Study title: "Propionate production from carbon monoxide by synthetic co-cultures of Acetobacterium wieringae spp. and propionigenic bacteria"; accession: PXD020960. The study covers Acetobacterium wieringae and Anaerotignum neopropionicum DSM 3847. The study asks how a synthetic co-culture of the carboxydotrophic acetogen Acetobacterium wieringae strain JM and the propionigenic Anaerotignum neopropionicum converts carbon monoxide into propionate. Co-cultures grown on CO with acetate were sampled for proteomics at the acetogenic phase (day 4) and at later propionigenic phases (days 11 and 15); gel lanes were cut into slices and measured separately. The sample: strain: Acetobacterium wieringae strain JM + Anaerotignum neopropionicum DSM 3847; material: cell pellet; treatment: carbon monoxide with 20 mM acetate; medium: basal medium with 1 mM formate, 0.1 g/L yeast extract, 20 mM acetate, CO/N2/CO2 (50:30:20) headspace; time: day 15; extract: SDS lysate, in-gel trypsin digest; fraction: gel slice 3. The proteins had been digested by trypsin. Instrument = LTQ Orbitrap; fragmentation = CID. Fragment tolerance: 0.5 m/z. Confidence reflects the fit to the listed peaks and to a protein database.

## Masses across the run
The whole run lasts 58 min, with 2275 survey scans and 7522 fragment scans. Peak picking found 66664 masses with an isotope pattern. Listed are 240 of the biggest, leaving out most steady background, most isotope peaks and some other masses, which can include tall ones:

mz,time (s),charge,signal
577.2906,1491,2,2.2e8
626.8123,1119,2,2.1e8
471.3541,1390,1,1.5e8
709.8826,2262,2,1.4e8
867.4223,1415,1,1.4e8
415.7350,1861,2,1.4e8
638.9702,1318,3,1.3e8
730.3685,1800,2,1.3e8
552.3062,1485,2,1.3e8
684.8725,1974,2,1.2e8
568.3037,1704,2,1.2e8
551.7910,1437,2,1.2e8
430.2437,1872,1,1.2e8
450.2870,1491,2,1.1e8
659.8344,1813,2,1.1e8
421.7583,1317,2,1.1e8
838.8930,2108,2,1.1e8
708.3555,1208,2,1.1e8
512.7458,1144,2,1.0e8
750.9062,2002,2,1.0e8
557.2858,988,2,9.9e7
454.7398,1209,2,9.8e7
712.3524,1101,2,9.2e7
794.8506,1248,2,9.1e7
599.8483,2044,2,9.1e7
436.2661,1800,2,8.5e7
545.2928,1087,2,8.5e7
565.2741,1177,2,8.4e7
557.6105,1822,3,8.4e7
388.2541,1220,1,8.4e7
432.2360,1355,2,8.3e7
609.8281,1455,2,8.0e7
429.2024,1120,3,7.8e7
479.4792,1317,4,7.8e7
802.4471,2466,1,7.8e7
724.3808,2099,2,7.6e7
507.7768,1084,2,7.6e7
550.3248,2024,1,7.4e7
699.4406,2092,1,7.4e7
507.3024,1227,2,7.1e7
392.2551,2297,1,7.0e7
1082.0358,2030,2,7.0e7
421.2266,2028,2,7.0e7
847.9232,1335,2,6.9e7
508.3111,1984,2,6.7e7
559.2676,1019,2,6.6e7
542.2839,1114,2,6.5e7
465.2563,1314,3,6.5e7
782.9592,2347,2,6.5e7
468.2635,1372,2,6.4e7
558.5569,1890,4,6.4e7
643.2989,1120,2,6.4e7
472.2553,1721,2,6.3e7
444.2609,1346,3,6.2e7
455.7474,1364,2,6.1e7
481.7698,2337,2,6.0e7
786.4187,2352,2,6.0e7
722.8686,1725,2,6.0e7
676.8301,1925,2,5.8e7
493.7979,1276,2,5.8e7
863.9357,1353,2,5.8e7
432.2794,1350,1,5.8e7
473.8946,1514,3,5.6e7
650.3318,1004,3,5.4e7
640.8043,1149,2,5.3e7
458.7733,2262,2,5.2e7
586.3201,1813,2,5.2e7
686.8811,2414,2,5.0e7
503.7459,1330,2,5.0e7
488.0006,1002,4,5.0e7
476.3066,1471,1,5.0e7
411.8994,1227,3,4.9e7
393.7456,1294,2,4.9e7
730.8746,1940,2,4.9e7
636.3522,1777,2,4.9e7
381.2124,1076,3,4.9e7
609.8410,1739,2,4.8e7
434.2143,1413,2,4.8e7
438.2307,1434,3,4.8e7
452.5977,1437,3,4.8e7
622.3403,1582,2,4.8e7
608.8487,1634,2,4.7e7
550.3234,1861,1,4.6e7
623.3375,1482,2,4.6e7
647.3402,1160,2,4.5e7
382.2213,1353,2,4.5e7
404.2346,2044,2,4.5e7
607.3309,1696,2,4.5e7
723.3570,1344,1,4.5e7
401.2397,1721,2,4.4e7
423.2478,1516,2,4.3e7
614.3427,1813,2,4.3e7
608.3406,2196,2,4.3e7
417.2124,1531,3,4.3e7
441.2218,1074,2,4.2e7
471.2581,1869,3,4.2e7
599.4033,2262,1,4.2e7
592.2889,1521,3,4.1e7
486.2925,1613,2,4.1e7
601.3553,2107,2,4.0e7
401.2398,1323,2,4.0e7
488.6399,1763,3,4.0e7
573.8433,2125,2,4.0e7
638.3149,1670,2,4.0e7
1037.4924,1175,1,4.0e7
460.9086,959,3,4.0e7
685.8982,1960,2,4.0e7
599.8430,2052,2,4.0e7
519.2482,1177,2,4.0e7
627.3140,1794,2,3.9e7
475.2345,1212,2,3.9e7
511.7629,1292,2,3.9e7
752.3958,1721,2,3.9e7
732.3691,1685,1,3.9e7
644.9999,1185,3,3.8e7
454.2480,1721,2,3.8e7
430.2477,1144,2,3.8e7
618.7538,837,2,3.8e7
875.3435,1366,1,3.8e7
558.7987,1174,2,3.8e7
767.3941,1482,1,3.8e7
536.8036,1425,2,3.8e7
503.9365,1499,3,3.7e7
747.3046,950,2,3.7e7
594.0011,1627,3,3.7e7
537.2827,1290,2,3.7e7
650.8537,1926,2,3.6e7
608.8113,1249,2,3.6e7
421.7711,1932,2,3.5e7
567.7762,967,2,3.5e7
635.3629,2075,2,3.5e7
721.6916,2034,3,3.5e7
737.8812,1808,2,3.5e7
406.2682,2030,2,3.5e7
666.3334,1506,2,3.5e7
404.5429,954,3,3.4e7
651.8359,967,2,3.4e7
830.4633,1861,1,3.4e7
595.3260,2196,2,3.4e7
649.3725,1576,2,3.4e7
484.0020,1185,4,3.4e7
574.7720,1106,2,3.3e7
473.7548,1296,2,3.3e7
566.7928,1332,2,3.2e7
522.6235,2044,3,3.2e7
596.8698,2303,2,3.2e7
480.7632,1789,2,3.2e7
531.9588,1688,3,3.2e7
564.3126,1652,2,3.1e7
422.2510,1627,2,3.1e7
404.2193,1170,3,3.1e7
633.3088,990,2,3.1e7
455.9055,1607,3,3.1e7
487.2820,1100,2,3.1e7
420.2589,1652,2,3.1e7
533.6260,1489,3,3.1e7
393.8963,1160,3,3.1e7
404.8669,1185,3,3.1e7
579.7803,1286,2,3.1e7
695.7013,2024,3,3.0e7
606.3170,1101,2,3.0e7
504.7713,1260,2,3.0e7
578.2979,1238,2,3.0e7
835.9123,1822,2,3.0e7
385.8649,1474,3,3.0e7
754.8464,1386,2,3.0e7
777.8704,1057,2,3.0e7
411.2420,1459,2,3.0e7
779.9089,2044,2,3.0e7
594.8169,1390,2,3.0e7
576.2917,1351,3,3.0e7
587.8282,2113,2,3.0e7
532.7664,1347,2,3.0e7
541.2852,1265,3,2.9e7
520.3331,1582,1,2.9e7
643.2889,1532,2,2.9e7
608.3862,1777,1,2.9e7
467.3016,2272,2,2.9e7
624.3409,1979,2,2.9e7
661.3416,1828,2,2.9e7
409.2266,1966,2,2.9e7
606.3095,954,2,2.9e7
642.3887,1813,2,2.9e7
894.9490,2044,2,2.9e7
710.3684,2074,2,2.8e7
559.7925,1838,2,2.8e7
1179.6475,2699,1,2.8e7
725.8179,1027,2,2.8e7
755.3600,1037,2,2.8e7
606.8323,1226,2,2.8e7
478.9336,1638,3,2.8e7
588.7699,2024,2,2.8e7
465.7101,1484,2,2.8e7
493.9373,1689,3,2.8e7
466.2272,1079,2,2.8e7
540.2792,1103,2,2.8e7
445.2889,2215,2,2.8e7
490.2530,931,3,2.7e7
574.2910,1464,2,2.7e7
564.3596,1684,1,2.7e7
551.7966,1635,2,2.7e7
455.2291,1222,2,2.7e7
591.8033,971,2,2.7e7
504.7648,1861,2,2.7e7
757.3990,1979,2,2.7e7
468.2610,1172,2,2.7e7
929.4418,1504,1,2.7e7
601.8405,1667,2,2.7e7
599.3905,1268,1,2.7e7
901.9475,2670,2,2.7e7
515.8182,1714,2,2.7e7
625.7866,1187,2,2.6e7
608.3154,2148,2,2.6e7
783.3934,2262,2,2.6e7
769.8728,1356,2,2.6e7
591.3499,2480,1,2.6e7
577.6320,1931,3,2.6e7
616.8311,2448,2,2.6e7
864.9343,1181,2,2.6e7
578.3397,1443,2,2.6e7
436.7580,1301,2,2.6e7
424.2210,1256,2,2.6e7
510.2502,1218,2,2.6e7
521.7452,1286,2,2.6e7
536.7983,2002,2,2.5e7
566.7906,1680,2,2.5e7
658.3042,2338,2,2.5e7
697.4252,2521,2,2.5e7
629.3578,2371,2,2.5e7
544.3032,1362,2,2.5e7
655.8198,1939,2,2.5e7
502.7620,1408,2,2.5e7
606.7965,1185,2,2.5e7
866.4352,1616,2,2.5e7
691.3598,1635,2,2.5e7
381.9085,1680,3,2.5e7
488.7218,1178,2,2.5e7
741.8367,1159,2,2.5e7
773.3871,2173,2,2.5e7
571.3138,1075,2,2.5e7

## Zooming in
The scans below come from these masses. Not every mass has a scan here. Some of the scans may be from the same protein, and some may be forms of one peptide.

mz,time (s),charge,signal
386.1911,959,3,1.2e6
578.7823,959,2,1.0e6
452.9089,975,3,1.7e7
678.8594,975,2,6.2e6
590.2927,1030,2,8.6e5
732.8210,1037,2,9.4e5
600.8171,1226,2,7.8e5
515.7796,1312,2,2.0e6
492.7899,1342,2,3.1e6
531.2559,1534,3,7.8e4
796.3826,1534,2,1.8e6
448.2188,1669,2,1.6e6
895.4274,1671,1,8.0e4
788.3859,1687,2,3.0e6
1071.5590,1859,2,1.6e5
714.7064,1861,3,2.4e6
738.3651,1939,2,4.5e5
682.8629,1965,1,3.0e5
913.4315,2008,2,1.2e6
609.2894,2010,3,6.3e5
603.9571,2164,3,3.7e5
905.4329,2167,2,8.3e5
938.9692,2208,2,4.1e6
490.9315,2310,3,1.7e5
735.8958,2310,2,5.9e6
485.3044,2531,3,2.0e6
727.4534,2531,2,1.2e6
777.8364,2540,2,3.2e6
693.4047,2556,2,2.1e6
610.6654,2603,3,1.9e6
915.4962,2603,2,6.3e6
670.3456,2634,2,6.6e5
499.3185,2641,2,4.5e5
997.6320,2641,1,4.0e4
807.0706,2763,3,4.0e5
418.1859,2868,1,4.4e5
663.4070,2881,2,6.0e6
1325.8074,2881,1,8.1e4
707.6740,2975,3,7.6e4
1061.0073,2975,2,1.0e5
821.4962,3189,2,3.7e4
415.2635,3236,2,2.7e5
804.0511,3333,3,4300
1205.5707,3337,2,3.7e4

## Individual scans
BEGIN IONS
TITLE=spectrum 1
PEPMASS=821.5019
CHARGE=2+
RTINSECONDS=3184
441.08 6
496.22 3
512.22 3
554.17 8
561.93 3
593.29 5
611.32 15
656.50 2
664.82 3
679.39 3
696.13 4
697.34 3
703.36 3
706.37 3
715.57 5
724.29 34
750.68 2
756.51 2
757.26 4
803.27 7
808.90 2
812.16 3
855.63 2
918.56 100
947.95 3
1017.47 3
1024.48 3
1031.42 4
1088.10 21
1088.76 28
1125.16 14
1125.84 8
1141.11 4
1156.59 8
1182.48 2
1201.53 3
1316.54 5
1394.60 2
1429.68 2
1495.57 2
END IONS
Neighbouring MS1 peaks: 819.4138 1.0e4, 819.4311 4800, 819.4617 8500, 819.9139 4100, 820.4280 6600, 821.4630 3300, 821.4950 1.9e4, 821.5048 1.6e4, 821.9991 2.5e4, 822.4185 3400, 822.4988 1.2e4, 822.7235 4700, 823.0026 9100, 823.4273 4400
Ranking:
1. VILDIGIPIM(ox)SLITK 0.99
Protein: Helix-turn-helix domain-containing protein (FXB42_07520, A0A5D0WPY3, Acetobacterium wieringae)
Fragment assignments:
441.08  b4
554.17  b5
593.29  b6-H2O
611.32  b6
724.29  b7
918.56  y8
1031.42  y9
1201.53  y11
1316.54  y12
1394.60  b13
1429.68  y13
1495.57  b14

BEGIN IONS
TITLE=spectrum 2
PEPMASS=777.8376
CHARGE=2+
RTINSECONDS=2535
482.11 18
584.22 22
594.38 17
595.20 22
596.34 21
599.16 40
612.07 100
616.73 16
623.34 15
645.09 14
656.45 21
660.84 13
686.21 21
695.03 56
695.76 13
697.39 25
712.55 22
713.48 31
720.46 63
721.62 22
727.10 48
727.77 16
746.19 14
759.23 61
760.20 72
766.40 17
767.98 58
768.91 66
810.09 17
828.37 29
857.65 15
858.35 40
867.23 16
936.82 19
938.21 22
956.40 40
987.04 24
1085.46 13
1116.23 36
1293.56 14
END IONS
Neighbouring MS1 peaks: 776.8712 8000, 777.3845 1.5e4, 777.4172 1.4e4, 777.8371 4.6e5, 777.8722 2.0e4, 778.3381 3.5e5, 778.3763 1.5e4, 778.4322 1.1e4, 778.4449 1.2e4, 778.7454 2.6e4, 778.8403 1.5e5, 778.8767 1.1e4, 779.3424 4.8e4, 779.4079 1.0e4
Ranking:
1. LNELEQMEEDGTF 0.99
Protein: Small ribosomal subunit protein uS2 (rpsB, A0A1F2PE05, Acetobacterium wieringae)
Fragment assignments:
599.16  b5
697.39  y6
727.10  b6
768.91  p-H2O++
828.37  y7
858.35  b7
938.21  y8-H2O
956.40  y8
1085.46  y9
1116.23  b9

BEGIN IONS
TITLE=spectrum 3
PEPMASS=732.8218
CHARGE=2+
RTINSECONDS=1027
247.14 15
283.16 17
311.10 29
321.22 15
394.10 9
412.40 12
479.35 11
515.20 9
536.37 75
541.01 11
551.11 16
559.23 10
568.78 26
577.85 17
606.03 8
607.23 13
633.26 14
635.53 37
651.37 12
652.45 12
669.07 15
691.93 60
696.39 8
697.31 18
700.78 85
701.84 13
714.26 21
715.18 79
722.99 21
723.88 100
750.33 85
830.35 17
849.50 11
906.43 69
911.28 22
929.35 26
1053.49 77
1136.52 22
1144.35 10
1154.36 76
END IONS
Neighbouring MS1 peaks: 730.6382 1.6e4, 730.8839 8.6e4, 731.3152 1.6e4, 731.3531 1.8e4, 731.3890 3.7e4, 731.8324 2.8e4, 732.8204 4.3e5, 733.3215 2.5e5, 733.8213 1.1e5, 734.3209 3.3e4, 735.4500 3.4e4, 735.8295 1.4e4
Ranking:
1. M(ox)YTM(ox)GVDVGSASSK 0.99
Protein: R-phenyllactate dehydratase activator (fldI, A0A136WE49, Anaerotignum neopropionicum)
Fragment assignments:
283.16  a2
311.10  b2
321.22  y3
394.10  b3-H2O
479.35  y5
536.37  y6
541.01  b4-H2O
559.23  b4
577.85  y12++
635.53  y7
697.31  b6-H2O
715.18  b6
723.88  p-H2O++
750.33  y8
830.35  b7
849.50  y9
906.43  y10
911.28  b8-H2O
929.35  b8
1053.49  y11
1136.52  y12-H2O
1144.35  b11
1154.36  y12

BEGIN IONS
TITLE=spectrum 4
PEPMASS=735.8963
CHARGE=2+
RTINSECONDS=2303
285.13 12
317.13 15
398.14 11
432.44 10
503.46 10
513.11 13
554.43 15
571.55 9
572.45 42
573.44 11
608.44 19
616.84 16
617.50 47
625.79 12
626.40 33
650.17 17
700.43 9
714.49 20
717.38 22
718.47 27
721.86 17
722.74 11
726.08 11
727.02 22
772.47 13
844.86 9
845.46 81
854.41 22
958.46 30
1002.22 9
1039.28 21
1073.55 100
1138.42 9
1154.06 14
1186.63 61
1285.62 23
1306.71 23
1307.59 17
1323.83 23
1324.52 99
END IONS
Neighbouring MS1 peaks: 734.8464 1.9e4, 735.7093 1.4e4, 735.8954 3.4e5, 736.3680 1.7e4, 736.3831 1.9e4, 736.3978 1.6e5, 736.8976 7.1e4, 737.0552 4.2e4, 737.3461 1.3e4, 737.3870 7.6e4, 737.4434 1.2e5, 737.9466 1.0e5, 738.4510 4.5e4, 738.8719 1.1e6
Ranking:
1. GQVIDLIDNADGIK 0.99
Protein: Helix-turn-helix domain-containing protein (FXB42_07520, A0A5D0WPY3, Acetobacterium wieringae)
Fragment assignments:
285.13  b3
317.13  y3
398.14  b4
432.44  y4
503.46  y5
513.11  b5
608.44  b6-H2O
617.50  y6
626.40  b6
727.02  p-H2O++
845.46  y8
854.41  b8
958.46  y9
1039.28  b10
1073.55  y10
1186.63  y11
1285.62  y12
1306.71  b13-H2O
1324.52  b13

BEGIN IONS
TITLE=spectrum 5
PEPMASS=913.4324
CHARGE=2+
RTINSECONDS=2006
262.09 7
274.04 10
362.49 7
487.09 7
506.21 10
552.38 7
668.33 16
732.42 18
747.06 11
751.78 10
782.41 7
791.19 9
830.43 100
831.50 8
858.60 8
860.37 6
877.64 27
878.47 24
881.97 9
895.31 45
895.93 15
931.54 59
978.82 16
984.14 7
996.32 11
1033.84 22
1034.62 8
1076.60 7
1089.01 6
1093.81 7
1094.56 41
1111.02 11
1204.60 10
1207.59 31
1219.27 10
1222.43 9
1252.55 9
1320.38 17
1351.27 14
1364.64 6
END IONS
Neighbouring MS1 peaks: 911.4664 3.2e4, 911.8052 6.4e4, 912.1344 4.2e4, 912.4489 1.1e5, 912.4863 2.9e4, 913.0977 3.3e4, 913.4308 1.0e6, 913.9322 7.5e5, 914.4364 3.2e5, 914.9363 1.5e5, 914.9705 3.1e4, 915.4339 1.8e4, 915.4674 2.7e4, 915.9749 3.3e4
Ranking:
1. M(ox)NDELLYTPEEISQK 0.99
Protein: Helix-turn-helix domain-containing protein (FXB42_07520, A0A5D0WPY3, Acetobacterium wieringae)
Fragment assignments:
262.09  b2
506.21  b4
732.42  b6
830.43  y7
831.50  y7 isotope
895.31  b7
931.54  y8
996.32  b8
1094.56  y9
1204.60  b10-H2O
1207.59  y10
1222.43  b10

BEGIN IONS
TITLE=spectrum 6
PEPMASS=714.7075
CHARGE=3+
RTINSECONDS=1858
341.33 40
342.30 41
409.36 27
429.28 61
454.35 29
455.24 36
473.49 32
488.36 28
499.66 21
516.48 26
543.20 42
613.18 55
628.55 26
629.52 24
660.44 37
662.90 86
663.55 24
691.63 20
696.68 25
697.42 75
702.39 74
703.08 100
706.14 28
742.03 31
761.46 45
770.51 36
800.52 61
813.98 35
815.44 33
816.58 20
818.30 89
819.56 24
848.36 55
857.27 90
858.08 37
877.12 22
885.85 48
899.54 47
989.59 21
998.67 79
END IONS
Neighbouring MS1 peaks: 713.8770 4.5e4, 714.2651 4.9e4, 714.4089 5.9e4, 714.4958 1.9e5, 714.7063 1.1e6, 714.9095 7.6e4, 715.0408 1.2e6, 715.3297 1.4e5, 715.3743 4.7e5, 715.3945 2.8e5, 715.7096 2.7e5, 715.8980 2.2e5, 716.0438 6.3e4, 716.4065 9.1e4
Ranking:
1. DGKDIVAAEVVQVGTGSSGPQK 0.99
Protein: R-phenyllactate dehydratase activator (fldI, A0A136WE49, Anaerotignum neopropionicum)
Fragment assignments:
429.28  y4
516.48  y5
628.55  b6
660.44  y7
662.90  b13++
691.63  b14++
742.03  b15++
761.46  y8
770.51  b8 or b16++
813.98  b17++
877.12  b19-H2O++
899.54  b9
989.59  b21-H2O++
998.67  b21++ or b10

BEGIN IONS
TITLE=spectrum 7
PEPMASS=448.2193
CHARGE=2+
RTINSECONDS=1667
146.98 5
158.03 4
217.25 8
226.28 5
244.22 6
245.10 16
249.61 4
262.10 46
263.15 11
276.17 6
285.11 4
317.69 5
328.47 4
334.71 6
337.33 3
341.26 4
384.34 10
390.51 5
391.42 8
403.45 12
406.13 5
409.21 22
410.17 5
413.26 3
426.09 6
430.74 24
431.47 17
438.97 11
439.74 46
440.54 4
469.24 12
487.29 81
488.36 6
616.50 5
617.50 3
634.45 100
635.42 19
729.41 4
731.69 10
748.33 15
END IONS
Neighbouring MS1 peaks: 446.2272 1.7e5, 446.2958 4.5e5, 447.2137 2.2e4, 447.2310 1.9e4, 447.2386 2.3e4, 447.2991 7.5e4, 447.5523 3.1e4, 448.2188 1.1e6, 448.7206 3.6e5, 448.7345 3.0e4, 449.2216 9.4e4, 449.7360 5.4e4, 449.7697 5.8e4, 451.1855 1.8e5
Ranking:
1. FNFPGADK 0.99
Protein: R-phenyllactate dehydratase activator (fldI, A0A136WE49, Anaerotignum neopropionicum)
Fragment assignments:
146.98  y1
245.10  b2-NH3 or y2-NH3
262.10  y2 or b2
409.21  b3
410.17  b3 isotope
469.24  y5-H2O
487.29  y5
634.45  y6
635.42  y6 isotope
748.33  y7

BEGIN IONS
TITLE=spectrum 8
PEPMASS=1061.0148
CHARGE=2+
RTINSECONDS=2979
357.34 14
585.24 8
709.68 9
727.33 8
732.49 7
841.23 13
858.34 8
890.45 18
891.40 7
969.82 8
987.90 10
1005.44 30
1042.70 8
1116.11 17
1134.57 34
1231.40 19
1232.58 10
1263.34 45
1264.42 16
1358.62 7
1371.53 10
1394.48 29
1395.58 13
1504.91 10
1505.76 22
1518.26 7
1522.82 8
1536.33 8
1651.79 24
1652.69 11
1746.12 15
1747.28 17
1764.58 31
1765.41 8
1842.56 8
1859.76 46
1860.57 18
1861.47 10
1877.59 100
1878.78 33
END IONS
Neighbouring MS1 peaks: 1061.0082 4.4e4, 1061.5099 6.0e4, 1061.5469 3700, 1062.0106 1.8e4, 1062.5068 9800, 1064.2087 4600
Relative to scan 2, this peptide measures about 566.35 Da heavier. The peaks in common include that scan's b6 and b7. Moved by the same mass: that scan's y6 to 1263.34 (y11 here), y7 to 1394.48 (y12 here), y8 to 1522.82 (y13 here).
Ranking:
1. LNELEQMEEDGTFDLLPK 0.99
Protein: Small ribosomal subunit protein uS2 (rpsB, A0A1F2PE05, Acetobacterium wieringae)
Fragment assignments:
357.34  y3 or b3
585.24  y5
727.33  b6
732.49  y6
841.23  b7-NH3
858.34  b7
890.45  y8
891.40  y8 isotope
1005.44  y9
1134.57  y10
1231.40  b10
1232.58  b10 isotope
1263.34  y11
1264.42  y11 isotope
1371.53  b12-H2O
1394.48  y12
1395.58  y12 isotope
1522.82  y13
1536.33  b13
1651.79  y14 or b14
1764.58  y15 or b15
1859.76  b16-H2O
1860.57  b16-H2O isotope
1877.59  b16
1878.78  b16 isotope

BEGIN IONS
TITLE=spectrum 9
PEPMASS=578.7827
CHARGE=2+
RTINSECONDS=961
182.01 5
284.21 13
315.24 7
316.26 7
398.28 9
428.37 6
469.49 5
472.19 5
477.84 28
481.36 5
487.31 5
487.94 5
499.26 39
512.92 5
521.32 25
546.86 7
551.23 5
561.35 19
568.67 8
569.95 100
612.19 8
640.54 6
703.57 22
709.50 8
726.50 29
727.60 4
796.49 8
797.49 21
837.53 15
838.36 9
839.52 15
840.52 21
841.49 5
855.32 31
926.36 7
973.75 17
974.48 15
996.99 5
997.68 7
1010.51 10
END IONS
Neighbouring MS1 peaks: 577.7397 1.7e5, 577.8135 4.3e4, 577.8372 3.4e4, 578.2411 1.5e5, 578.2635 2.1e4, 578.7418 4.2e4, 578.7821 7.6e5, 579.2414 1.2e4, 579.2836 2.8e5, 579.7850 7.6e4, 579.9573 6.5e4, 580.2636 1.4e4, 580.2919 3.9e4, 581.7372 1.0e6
Ranking:
1. DSVENLTNHK 0.99
Protein: Ribbon-helix-helix protein CopG domain-containing protein (FXB42_09065, A0A5D0WPK2, Acetobacterium wieringae)
Fragment assignments:
284.21  y2
398.28  y3
428.37  y7++
477.84  y8++
481.36  y4-H2O
499.26  y4
521.32  y9++
569.95  p-H2O++
726.50  y6
727.60  y6 isotope
837.53  y7-H2O
838.36  y7-H2O isotope
855.32  y7
1010.51  b9

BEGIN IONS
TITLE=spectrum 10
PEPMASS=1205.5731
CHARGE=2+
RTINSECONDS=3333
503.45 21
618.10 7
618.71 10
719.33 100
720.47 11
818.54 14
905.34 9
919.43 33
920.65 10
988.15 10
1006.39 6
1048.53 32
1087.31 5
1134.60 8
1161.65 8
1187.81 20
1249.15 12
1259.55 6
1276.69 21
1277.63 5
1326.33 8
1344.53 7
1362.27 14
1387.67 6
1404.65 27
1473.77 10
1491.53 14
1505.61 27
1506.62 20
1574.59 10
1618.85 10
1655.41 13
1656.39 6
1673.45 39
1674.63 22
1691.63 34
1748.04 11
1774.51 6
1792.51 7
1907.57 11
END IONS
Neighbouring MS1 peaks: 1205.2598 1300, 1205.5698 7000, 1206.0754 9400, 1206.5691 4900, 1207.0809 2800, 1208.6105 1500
Ranking:
1. AFEDEAELTQDIETVTDNLTR 0.99
Protein: Ribbon-helix-helix protein CopG domain-containing protein (FXB42_09065, A0A5D0WPK2, Acetobacterium wieringae)
Fragment assignments:
503.45  y4
618.10  y5
719.33  y6
720.47  y6 isotope
818.54  y7
905.34  b8
919.43  y8
988.15  b9-H2O
1006.39  b9
1048.53  y9
1134.60  b10
1161.65  y10
1259.55  y11-NH3
1276.69  y11
1277.63  y11 isotope
1344.53  b12-H2O
1387.67  y12-NH3
1404.65  y12
1473.77  b13-H2O
1491.53  b13
1505.61  y13
1506.62  y13 isotope
1574.59  b14-H2O
1618.85  y14
1691.63  b15
1748.04  y15
1774.51  b16-H2O
1907.57  b17

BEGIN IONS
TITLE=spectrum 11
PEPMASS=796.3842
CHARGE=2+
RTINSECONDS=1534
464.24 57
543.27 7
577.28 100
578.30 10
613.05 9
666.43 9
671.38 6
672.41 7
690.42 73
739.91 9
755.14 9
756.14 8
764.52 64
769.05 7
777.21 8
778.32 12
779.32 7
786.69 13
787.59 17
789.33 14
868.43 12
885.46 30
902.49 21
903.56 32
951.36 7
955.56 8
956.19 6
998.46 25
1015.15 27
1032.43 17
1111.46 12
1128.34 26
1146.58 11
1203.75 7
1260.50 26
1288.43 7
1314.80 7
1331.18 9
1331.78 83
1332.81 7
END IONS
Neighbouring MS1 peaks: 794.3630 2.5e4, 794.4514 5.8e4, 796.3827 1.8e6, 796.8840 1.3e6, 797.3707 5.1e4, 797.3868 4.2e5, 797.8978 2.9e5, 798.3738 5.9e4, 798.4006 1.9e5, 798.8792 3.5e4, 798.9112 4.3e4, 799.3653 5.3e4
Ranking:
1. IM(ox)AGGNENVILC(cam)ER 0.99
Protein: Phospho-2-dehydro-3-deoxyheptonate aldolase (aroF, A0A136WFW4, Anaerotignum neopropionicum)
Fragment assignments:
464.24  y3
543.27  b6-NH3
577.28  y4
578.30  y4 isotope
666.43  y12++
671.38  b7-H2O
690.42  y5
739.91  y13++
787.59  p-H2O++
789.33  y6
885.46  b9-NH3 or y7-H2O
902.49  b9
903.56  y7
998.46  b10-NH3
1032.43  y8
1111.46  b11-NH3
1146.58  y9
1203.75  y10
1260.50  y11
1288.43  b12
1314.80  y12-NH3
1331.78  y12
1332.81  y12 isotope

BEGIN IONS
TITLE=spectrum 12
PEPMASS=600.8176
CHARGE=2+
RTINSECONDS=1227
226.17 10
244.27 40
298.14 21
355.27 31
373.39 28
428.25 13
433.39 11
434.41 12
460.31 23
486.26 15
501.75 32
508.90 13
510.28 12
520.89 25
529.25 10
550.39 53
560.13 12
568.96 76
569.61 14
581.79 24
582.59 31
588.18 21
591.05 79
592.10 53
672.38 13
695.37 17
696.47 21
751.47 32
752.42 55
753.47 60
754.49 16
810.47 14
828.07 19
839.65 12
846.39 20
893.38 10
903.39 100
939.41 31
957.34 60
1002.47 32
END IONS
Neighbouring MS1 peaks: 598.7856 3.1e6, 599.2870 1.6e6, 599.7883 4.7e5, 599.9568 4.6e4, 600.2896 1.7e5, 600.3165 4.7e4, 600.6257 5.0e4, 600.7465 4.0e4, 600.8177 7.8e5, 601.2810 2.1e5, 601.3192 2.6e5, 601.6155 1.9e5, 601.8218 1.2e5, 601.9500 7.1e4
Ranking:
1. TPVGGM(ox)GVLEPK 0.99
Protein: Riboflavin biosynthesis protein RibD (ribD, A0A136WC06, Anaerotignum neopropionicum)
Fragment assignments:
226.17  y2-H2O
244.27  y2
298.14  b3
355.27  b4
373.39  y3
486.26  y4
501.75  y10++
550.39  y11++
810.47  b9-H2O
846.39  y8
903.39  y9
939.41  b10-H2O
957.34  b10
1002.47  y10

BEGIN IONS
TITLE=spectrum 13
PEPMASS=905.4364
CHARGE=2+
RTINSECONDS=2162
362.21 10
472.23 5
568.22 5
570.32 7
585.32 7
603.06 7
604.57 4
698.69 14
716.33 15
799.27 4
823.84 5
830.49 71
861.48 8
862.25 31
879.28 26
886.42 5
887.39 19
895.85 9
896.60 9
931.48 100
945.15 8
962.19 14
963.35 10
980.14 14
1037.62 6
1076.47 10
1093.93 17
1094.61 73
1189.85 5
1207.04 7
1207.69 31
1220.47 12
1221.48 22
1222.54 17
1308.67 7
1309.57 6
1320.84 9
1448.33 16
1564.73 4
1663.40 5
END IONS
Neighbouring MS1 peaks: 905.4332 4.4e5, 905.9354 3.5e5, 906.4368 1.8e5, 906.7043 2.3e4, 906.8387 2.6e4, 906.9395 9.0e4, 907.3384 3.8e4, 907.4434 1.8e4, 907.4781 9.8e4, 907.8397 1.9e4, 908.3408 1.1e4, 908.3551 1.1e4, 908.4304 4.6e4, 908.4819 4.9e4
Against scan 5, the neutral mass is about 15.99 Da lighter. Recurring here: scan 5's y7, y8, y9 and y10. Moved by the same mass: that scan's b6 to 716.33, b7 to 879.28, b8 to 980.14.
Ranking:
1. MNDELLYTPEEISQK 0.99
Protein: Helix-turn-helix domain-containing protein (FXB42_07520, A0A5D0WPY3, Acetobacterium wieringae)
Fragment assignments:
362.21  y3
472.23  b4-H2O
585.32  b5-H2O
603.06  b5
716.33  b6
830.49  y7
861.48  b7-H2O
862.25  b7-NH3
879.28  b7
896.60  p-H2O++
931.48  y8
980.14  b8
1076.47  y9-H2O
1094.61  y9
1207.69  y10
1320.84  y11
1564.73  y13

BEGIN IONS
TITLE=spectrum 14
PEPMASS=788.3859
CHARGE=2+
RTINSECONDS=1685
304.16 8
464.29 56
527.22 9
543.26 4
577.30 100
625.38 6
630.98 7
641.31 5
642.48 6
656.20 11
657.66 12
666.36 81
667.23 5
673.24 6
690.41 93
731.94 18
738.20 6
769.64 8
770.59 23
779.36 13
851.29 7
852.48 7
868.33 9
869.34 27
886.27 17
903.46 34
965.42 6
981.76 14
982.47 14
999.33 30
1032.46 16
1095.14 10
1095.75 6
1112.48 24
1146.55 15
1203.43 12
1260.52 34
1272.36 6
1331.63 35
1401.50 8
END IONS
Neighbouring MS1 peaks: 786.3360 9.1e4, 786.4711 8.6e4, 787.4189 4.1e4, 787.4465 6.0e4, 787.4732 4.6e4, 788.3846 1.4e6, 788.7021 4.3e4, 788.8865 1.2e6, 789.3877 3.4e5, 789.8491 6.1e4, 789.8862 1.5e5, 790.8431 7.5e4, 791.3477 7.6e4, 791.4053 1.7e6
Against scan 11, this peptide measures about 16.00 Da lighter. Recurring here: scan 11's y5, y7, y8, y9, y10, y11, y12 and y12++. Shifted by that mass, divided by the ion's charge: that scan's b9 to 886.27, b12 to 1272.36, y13++ to 731.94.
Ranking:
1. IMAGGNENVILC(cam)ER 0.99
Protein: Phospho-2-dehydro-3-deoxyheptonate aldolase (aroF, A0A136WFW4, Anaerotignum neopropionicum)
Fragment assignments:
304.16  y2
464.29  y3
527.22  b6-NH3
577.30  y4
630.98  y11++
656.20  b7-NH3
666.36  y12++
690.41  y5
731.94  y13++
779.36  p-H2O++
868.33  b9-H2O
869.34  b9-NH3
886.27  b9
903.46  y7
982.47  b10-NH3
999.33  b10
1032.46  y8
1095.75  b11-NH3
1112.48  b11
1146.55  y9
1203.43  y10
1260.52  y11
1272.36  b12
1331.63  y12
1401.50  b13

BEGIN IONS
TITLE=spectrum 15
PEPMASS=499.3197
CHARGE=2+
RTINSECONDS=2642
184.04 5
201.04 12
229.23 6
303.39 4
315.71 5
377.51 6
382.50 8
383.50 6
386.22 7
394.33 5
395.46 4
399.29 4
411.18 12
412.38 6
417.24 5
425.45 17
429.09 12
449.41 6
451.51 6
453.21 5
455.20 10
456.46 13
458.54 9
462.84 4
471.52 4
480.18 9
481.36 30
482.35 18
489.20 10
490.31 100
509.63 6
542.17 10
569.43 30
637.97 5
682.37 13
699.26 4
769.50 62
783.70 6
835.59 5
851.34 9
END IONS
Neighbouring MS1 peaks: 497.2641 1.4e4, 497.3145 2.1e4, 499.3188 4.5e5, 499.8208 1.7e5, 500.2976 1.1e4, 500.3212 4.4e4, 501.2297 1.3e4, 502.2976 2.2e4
Ranking:
1. DLSIIPVLK 0.99
Protein: Phospho-2-dehydro-3-deoxyheptonate aldolase (aroF, A0A136WFW4, Anaerotignum neopropionicum)
Fragment assignments:
201.04  a2
411.18  b4-H2O
429.09  b4
456.46  y4
490.31  p-H2O++
542.17  b5
569.43  y5
682.37  y6
769.50  y7
851.34  b8

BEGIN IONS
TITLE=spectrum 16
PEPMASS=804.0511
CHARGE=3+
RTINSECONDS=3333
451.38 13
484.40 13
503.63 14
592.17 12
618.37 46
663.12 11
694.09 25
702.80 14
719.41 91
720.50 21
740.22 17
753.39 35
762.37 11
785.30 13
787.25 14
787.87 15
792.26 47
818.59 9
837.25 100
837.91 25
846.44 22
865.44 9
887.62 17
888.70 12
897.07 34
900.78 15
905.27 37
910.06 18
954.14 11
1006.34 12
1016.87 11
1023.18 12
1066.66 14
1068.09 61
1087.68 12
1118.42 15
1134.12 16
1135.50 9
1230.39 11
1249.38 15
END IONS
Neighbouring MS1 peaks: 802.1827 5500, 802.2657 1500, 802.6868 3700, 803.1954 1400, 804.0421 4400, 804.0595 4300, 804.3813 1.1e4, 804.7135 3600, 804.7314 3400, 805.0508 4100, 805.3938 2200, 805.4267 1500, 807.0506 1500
The same neutral mass as scan 10, at another charge and at about the same time. Shared peaks include scan 10's b8, b9, y5, y6 and y7.
Ranking:
1. AFEDEAELTQDIETVTDNLTR 0.99
Protein: Ribbon-helix-helix protein CopG domain-containing protein (FXB42_09065, A0A5D0WPK2, Acetobacterium wieringae)
Fragment assignments:
592.17  b5
618.37  y5
663.12  b6
702.80  y12++
719.41  y6
720.50  y6 isotope
753.39  y13++
787.87  b14-H2O++
792.26  b7
818.59  y7
837.25  b15-H2O++
846.44  b15++
897.07  b16++
905.27  b8
910.06  y16++
1006.34  b9
1023.18  y18-H2O++
1068.09  b19++
1087.68  y19-H2O++
1118.42  b20++
1249.38  b11

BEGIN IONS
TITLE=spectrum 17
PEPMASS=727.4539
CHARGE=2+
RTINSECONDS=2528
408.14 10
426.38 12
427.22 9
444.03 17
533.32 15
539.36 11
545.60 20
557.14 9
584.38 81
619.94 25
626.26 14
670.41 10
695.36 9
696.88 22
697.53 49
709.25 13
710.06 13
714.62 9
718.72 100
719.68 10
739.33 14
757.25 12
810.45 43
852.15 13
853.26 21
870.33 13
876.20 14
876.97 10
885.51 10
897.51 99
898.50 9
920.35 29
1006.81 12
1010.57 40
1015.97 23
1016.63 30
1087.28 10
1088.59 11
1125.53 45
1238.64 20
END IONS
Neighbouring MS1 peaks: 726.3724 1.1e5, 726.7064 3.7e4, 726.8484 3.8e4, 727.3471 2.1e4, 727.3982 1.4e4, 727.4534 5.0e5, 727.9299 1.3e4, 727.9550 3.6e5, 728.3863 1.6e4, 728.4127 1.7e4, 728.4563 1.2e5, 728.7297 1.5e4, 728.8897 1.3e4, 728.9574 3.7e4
Ranking:
1. NTLDLSIIPVLKK 0.99
Protein: Phospho-2-dehydro-3-deoxyheptonate aldolase (aroF, A0A136WFW4, Anaerotignum neopropionicum)
Fragment assignments:
444.03  b4
539.36  b5-H2O
557.14  b5
584.38  y5
619.94  y11++
626.26  b6-H2O
670.41  y12++
697.53  y6
718.72  p-H2O++
739.33  b7-H2O
757.25  b7
810.45  y7
853.26  b8-NH3
870.33  b8
897.51  y8
898.50  y8 isotope
1010.57  y9
1125.53  y10
1238.64  y11

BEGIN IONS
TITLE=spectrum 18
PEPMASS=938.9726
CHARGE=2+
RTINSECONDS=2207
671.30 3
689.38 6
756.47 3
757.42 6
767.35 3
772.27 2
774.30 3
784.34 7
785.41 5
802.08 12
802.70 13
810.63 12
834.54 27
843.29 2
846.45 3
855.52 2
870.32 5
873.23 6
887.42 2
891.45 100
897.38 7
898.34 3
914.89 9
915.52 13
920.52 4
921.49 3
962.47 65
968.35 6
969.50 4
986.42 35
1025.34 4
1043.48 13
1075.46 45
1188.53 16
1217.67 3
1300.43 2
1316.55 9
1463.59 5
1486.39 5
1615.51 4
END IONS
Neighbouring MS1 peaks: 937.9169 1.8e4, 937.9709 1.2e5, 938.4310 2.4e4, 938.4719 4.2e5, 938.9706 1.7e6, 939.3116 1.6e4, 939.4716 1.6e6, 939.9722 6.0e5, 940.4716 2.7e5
Ranking:
1. IGGGEFQIIAGPC(cam)SVESR 0.99
Protein: Phospho-2-dehydro-3-deoxyheptonate aldolase (aroF, A0A136WFW4, Anaerotignum neopropionicum)
Fragment assignments:
671.30  b7-H2O
689.38  b7
774.30  a8
784.34  b8-H2O
802.08  b8
834.54  y7
887.42  a9
891.45  y8
897.38  b9-H2O
915.52  b9
962.47  y9
968.35  b10-H2O
986.42  b10
1025.34  b11-H2O
1043.48  b11
1075.46  y10
1188.53  y11
1300.43  b13
1316.55  y12
1463.59  y13

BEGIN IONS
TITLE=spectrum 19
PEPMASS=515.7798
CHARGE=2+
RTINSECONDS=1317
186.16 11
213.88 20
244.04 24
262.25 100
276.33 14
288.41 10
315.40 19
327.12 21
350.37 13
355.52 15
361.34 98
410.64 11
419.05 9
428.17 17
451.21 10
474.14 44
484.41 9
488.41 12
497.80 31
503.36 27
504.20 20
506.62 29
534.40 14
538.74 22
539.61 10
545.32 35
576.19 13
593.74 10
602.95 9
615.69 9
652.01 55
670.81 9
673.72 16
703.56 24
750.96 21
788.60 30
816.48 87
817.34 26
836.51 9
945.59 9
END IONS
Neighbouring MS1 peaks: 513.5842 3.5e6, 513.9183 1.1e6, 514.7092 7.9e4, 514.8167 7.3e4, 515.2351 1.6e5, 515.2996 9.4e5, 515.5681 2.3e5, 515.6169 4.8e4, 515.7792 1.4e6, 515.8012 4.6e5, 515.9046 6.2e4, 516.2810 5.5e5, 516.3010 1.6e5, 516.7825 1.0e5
Ranking:
1. ELNEALVSR 0.99
Protein: AAA domain (Dynein-related subfamily) (ACWI_02740, A0A1F2PLT4, Acetobacterium wieringae)
Fragment assignments:
262.25  y2
361.34  y3
474.14  y4
545.32  y5
788.60  y7

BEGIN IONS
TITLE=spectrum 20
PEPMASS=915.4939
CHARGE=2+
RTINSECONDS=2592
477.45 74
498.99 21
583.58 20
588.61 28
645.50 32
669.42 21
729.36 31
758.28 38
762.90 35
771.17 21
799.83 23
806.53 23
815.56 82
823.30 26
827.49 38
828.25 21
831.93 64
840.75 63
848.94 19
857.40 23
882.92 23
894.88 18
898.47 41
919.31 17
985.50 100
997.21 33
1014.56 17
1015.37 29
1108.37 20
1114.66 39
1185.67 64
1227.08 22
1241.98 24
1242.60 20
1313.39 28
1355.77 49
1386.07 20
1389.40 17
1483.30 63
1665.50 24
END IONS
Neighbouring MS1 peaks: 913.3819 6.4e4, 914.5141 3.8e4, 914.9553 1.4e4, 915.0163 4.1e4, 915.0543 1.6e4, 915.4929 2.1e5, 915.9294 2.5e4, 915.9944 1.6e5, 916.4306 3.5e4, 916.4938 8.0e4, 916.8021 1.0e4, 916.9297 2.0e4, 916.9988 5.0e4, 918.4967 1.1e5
Ranking:
1. AFQGLQAEGINLLQEAK 0.99
Protein: Phospho-2-dehydro-3-deoxyheptonate aldolase (aroF, A0A136WFW4, Anaerotignum neopropionicum)
Fragment assignments:
588.61  y5
645.50  b6
806.53  y15++
815.56  y7
827.49  b8-H2O
985.50  y9
1015.37  b10
1114.66  y10
1185.67  y11
1242.60  b12
1355.77  b13

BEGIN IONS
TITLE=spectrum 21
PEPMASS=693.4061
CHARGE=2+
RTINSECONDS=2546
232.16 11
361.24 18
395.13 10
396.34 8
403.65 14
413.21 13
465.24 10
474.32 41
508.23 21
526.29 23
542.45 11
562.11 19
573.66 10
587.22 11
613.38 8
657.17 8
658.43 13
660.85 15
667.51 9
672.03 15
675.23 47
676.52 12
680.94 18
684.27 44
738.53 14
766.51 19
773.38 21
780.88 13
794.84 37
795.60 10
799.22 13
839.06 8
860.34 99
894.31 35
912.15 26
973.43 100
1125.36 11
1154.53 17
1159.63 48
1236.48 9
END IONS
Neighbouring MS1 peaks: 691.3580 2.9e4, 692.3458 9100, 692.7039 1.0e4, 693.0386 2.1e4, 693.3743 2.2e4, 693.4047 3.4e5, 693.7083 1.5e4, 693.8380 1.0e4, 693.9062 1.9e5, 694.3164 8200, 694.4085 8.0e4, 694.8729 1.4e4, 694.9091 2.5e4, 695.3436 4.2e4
Ranking:
1. ILSVISDAIIEGR 0.99
Protein: Small ribosomal subunit protein uS2 (rpsB, A0A1F2PE05, Acetobacterium wieringae)
Fragment assignments:
232.16  y2
361.24  y3
395.13  b4-H2O
413.21  b4
474.32  y4
508.23  b5-H2O
526.29  b5
587.22  y5
613.38  b6
658.43  y6
684.27  p-H2O++
773.38  y7
799.22  b8
860.34  y8
973.43  y9
1154.53  b11
1159.63  y11

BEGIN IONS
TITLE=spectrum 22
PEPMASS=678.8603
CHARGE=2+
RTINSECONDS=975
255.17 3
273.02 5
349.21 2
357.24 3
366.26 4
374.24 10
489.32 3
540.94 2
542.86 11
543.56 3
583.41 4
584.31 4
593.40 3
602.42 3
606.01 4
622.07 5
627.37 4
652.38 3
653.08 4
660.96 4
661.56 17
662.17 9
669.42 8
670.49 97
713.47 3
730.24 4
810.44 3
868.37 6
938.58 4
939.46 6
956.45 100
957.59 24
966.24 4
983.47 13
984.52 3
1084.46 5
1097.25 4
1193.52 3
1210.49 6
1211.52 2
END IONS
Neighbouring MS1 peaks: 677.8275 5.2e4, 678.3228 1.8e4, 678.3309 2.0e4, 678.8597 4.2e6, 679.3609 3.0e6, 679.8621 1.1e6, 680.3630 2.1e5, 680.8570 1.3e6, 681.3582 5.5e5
Ranking:
1. NGTKPEQIDNLK 0.99
Protein: Phospho-2-dehydro-3-deoxyheptonate aldolase (aroF, A0A136WFW4, Anaerotignum neopropionicum)
Fragment assignments:
255.17  b3-H2O
273.02  b3
374.24  y3
489.32  y4
542.86  y9++
593.40  y10++
602.42  y5
627.37  b6
730.24  y6
868.37  b8
939.46  y8-NH3
956.45  y8
957.59  y8 isotope
966.24  b9-NH3
983.47  b9
984.52  b9 isotope
1084.46  y9
1097.25  b10
1193.52  b11-NH3
1210.49  b11
1211.52  b11 isotope

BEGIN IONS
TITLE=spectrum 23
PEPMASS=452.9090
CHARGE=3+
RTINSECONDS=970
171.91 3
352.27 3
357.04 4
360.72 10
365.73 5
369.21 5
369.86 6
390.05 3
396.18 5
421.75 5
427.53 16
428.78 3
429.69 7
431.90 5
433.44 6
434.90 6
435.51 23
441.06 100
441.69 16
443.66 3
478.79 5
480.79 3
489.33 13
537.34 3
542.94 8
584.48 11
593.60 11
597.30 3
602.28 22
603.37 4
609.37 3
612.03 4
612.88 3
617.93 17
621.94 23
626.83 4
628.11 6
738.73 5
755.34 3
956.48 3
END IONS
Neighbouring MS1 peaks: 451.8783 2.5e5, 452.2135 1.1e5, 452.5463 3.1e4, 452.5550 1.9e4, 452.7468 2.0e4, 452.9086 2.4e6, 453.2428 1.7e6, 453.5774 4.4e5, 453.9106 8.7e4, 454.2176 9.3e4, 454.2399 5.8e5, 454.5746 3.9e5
The same neutral mass as scan 22, at another charge and at about the same time. Recurring here: that scan's y4, y5, y8, y9++ and y10++.
Ranking:
1. NGTKPEQIDNLK 0.99
Protein: Phospho-2-dehydro-3-deoxyheptonate aldolase (aroF, A0A136WFW4, Anaerotignum neopropionicum)
Fragment assignments:
171.91  b2
365.73  y6++
434.90  b8++
478.79  y8++
489.33  y4
542.94  y9++
584.48  y10-H2O++ or y5-H2O
593.60  y10++
602.28  y5
603.37  y5 isotope
609.37  b6-H2O
621.94  y11++
755.34  b7
956.48  y8

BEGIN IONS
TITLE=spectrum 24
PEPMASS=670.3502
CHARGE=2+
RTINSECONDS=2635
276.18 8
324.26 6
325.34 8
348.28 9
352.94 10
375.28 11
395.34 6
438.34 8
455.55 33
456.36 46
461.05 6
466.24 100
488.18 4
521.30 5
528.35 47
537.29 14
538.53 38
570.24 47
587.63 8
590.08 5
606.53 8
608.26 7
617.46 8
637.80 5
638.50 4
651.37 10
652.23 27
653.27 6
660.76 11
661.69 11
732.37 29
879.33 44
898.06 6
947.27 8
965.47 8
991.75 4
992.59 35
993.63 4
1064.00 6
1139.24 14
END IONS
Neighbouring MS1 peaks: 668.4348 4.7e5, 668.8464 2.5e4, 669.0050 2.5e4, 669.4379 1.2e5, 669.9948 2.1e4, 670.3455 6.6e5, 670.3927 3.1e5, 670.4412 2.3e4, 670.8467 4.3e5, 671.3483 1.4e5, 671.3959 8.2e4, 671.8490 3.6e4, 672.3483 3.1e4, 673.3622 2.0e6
Ranking:
1. SLM(ox)LFDEIVEK 0.99
Protein: Ribbon-helix-helix protein CopG domain-containing protein (FXB42_09065, A0A5D0WPK2, Acetobacterium wieringae)
Fragment assignments:
276.18  y2
348.28  b3
375.28  y3
461.05  b4
570.24  y9++
608.26  b5
617.46  y5
732.37  y6
879.33  y7
965.47  b8
992.59  y8
993.63  y8 isotope

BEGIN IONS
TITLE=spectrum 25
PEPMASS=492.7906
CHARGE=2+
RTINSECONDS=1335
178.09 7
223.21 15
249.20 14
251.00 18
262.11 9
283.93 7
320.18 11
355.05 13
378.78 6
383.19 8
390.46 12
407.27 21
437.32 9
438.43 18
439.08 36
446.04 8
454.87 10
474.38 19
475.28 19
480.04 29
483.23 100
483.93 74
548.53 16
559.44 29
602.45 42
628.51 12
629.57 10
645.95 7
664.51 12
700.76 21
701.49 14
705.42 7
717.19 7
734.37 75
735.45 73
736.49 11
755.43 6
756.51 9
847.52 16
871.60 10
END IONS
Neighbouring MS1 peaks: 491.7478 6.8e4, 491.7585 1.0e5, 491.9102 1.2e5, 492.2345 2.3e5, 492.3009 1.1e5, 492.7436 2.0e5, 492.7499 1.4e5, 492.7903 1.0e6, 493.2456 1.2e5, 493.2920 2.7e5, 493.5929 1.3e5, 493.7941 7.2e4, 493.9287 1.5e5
Ranking:
1. IGLVTPEQK 0.98
Protein: Ribbon-helix-helix protein CopG domain-containing protein (FXB42_09065, A0A5D0WPK2, Acetobacterium wieringae)
Fragment assignments:
383.19  b4
483.93  p-H2O++
602.45  y5
701.49  y6
871.60  y8

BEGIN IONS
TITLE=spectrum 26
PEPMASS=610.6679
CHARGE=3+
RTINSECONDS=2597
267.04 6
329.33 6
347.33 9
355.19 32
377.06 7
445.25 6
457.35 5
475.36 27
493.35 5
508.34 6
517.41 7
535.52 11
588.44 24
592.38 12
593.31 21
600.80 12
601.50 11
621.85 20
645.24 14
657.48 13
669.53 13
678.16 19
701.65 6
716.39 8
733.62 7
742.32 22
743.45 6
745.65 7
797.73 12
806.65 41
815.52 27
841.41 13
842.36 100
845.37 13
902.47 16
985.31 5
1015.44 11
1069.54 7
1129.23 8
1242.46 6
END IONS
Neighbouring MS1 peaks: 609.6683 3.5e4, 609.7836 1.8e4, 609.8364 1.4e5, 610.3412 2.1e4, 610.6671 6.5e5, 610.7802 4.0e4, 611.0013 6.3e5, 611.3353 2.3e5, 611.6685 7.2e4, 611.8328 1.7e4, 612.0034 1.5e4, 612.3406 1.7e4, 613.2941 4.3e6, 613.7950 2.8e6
Same neutral mass as scan 20, in a different charge state and at about the same time. The peaks in common include scan 20's b6, b10, b12, y5, y7 and y15++.
Ranking:
1. AFQGLQAEGINLLQEAK 0.99
Protein: Phospho-2-dehydro-3-deoxyheptonate aldolase (aroF, A0A136WFW4, Anaerotignum neopropionicum)
Fragment assignments:
347.33  y3 or b3
457.35  y4-H2O
475.36  y4
493.35  y9++
508.34  b10++
517.41  b5
588.44  y5
593.31  y11++
621.85  b12++
645.24  b6
657.48  y12++
669.53  b13-H2O++
678.16  b13++
701.65  y6
716.39  b7
742.32  y14++ or b14++
806.65  y15++
815.52  y7
842.36  b16++
845.37  b8
902.47  b9
1015.44  b10
1242.46  b12

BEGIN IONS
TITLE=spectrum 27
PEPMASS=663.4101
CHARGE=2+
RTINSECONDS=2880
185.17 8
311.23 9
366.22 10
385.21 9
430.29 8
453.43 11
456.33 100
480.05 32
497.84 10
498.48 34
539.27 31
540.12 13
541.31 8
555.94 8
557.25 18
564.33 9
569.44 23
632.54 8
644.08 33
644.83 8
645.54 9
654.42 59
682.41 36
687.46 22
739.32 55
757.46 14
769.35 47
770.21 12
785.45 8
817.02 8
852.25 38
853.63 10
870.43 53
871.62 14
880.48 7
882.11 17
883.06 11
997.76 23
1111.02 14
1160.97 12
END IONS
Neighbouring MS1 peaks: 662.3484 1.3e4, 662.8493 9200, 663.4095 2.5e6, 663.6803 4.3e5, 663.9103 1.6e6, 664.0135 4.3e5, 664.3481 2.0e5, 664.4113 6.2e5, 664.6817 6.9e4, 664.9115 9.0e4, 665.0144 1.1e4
Relative to scan 17, the neutral mass is about 128.09 Da lighter. The peaks in common include scan 17's b5, b7 and b8. Shifted by that mass: that scan's y5 to 456.33 (y4 here), y6 to 569.44 (y5 here), y7 to 682.41 (y6 here), y8 to 769.35 (y7 here), y10 to 997.76 (y9 here).
Ranking:
1. NTLDLSIIPVLK 0.99
Protein: Phospho-2-dehydro-3-deoxyheptonate aldolase (aroF, A0A136WFW4, Anaerotignum neopropionicum)
Fragment assignments:
311.23  b3-H2O
385.21  y7++
456.33  y4
539.27  b5-H2O
555.94  y10++
557.25  b5
569.44  y5
644.08  b6
654.42  p-H2O++
682.41  y6
739.32  b7-H2O
757.46  b7
769.35  y7
770.21  y7 isotope
870.43  b8
871.62  b8 isotope
997.76  y9

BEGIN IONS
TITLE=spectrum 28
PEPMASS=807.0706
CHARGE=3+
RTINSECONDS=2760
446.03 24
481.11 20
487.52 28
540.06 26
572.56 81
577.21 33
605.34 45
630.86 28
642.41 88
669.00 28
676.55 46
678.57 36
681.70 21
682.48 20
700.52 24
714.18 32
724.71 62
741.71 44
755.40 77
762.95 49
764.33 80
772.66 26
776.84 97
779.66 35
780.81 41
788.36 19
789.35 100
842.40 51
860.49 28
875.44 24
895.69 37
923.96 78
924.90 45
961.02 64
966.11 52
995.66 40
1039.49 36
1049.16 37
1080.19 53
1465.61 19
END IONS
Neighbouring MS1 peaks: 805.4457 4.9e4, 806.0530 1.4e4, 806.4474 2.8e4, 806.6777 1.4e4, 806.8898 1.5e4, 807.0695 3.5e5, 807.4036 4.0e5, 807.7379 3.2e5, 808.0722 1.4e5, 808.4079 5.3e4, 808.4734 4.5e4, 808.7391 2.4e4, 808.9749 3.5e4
Ranking:
1. ELLDEYEFPGDDTPIIPGSALK 0.90
Protein: Elongation factor Tu (tufA_2, A0A1F2PCN9, Acetobacterium wieringae)
Fragment assignments:
572.56  y6
642.41  y13++
762.95  b13++
764.33  y15++
875.44  b7-NH3
895.69  y9
1039.49  b8

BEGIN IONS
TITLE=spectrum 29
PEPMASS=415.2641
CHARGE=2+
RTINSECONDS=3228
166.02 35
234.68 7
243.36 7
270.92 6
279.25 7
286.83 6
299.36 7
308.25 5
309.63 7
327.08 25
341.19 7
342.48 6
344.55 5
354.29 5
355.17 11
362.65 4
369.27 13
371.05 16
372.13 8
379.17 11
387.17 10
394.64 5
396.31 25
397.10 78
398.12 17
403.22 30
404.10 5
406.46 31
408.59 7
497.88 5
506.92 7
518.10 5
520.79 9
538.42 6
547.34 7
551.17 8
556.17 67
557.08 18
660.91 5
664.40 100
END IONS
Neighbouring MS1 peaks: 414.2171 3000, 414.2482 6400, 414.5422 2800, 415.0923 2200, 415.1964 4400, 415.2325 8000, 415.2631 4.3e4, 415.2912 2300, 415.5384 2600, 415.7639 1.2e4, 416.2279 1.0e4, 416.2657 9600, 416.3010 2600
Ranking: not identified

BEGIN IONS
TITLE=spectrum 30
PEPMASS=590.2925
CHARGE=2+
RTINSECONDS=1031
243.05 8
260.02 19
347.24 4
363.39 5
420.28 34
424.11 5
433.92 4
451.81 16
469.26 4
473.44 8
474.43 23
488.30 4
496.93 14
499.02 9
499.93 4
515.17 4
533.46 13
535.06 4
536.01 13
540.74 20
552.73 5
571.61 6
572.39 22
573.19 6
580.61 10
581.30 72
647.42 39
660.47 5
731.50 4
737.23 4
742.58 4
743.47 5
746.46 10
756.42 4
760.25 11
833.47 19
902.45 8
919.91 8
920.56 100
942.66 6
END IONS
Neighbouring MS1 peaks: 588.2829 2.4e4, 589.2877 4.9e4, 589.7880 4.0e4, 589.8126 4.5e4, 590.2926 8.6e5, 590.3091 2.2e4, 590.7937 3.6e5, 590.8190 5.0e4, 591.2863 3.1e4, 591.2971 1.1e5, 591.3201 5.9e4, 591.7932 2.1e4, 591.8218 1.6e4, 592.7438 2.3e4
Ranking:
1. VC(cam)SSVNIGTSR 0.99
Protein: UPF0210 protein CLNEO_22340 (CLNEO_22340, A0A136WCT0, Anaerotignum neopropionicum)
Fragment assignments:
260.02  b2
347.24  b3
363.39  y3
420.28  y4
451.81  y9-H2O++
533.46  y5
540.74  y10++
581.30  p-H2O++
647.42  y6
742.58  b7-H2O
743.47  b7-NH3
746.46  y7
760.25  b7
833.47  y8
902.45  y9-H2O
920.56  y9

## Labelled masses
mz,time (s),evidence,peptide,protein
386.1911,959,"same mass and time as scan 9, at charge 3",DSVENLTNHK,Ribbon-helix-helix protein CopG domain-containing protein (A0A5D0WPK2)
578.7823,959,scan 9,DSVENLTNHK,Ribbon-helix-helix protein CopG domain-containing protein (A0A5D0WPK2)
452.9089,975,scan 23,NGTKPEQIDNLK,aroF
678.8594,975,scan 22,NGTKPEQIDNLK,aroF
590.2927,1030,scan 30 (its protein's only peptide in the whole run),VC(cam)SSVNIGTSR,UPF0210 protein CLNEO_22340 (A0A136WCT0) (rests on one peptide)
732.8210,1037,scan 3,M(ox)YTM(ox)GVDVGSASSK,fldI
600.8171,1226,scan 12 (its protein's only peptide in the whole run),TPVGGM(ox)GVLEPK,ribD (rests on one peptide)
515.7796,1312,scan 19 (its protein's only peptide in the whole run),ELNEALVSR,AAA domain (Dynein-related subfamily) (A0A1F2PLT4) (rests on one peptide)
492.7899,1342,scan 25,IGLVTPEQK,Ribbon-helix-helix protein CopG domain-containing protein (A0A5D0WPK2)
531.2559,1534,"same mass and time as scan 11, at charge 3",IM(ox)AGGNENVILC(cam)ER,aroF
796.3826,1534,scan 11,IM(ox)AGGNENVILC(cam)ER,aroF
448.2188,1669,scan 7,FNFPGADK,fldI
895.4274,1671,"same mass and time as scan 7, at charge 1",FNFPGADK,fldI
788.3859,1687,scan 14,IMAGGNENVILC(cam)ER,aroF
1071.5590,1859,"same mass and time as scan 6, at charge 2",DGKDIVAAEVVQVGTGSSGPQK,fldI
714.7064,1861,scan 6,DGKDIVAAEVVQVGTGSSGPQK,fldI
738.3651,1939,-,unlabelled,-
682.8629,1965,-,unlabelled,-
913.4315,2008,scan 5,M(ox)NDELLYTPEEISQK,Helix-turn-helix domain-containing protein (A0A5D0WPY3)
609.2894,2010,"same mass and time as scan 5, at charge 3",M(ox)NDELLYTPEEISQK,Helix-turn-helix domain-containing protein (A0A5D0WPY3)
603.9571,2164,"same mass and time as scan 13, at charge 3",MNDELLYTPEEISQK,Helix-turn-helix domain-containing protein (A0A5D0WPY3)
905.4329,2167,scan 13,MNDELLYTPEEISQK,Helix-turn-helix domain-containing protein (A0A5D0WPY3)
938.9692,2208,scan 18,IGGGEFQIIAGPC(cam)SVESR,aroF
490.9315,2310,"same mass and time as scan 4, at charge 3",GQVIDLIDNADGIK,Helix-turn-helix domain-containing protein (A0A5D0WPY3)
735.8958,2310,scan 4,GQVIDLIDNADGIK,Helix-turn-helix domain-containing protein (A0A5D0WPY3)
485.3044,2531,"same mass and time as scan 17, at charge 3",NTLDLSIIPVLKK,aroF
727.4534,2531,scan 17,NTLDLSIIPVLKK,aroF
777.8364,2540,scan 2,LNELEQMEEDGTF,rpsB
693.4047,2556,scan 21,ILSVISDAIIEGR,rpsB
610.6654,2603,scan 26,AFQGLQAEGINLLQEAK,aroF
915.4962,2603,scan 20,AFQGLQAEGINLLQEAK,aroF
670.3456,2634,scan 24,SLM(ox)LFDEIVEK,Ribbon-helix-helix protein CopG domain-containing protein (A0A5D0WPK2)
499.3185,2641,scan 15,DLSIIPVLK,aroF
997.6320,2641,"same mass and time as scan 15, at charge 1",DLSIIPVLK,aroF
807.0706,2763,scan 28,ELLDEYEFPGDDTPIIPGSALK,Elongation factor Tu (A0A1F2PCN9)
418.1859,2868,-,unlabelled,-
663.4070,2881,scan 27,NTLDLSIIPVLK,aroF
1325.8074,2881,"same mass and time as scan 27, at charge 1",NTLDLSIIPVLK,aroF
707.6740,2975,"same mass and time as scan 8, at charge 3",LNELEQMEEDGTFDLLPK,rpsB
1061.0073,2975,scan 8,LNELEQMEEDGTFDLLPK,rpsB
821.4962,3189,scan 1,VILDIGIPIM(ox)SLITK,Helix-turn-helix domain-containing protein (A0A5D0WPY3)
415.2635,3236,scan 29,unlabelled,-
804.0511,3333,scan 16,AFEDEAELTQDIETVTDNLTR,Ribbon-helix-helix protein CopG domain-containing protein (A0A5D0WPK2)
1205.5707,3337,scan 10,AFEDEAELTQDIETVTDNLTR,Ribbon-helix-helix protein CopG domain-containing protein (A0A5D0WPK2)

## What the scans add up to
- Scans 1, 4, 5 and 13: 3 peptides of Helix-turn-helix domain-containing protein (FXB42_07520, A0A5D0WPY3, Acetobacterium wieringae). These scans cover residues 1-15 and 118-146 of its 173 residues.
- Scans 2, 8 and 21: 3 peptides of Small ribosomal subunit protein uS2 (rpsB, A0A1F2PE05, Acetobacterium wieringae). These scans cover residues 114-131 and 213-225 of its 262 residues.
- Scans 3, 6 and 7: 3 peptides of R-phenyllactate dehydratase activator (fldI, A0A136WE49, Anaerotignum neopropionicum). These scans cover residues 1-14, 20-41 and 68-75 of its 259 residues.
- Scans 9, 10, 16, 24 and 25: 4 peptides of Ribbon-helix-helix protein CopG domain-containing protein (FXB42_09065, A0A5D0WPK2, Acetobacterium wieringae). These scans cover residues 7-17, 41-49, 142-151 and 155-175 of its 216 residues.
- Scans 11, 14, 15, 17, 18, 20, 22, 23, 26 and 27: 7 peptides of Phospho-2-dehydro-3-deoxyheptonate aldolase (aroF, A0A136WFW4, Anaerotignum neopropionicum). These scans cover residues 7-18, 90-107, 138-154, 223-236 and 247-259 of its 337 residues.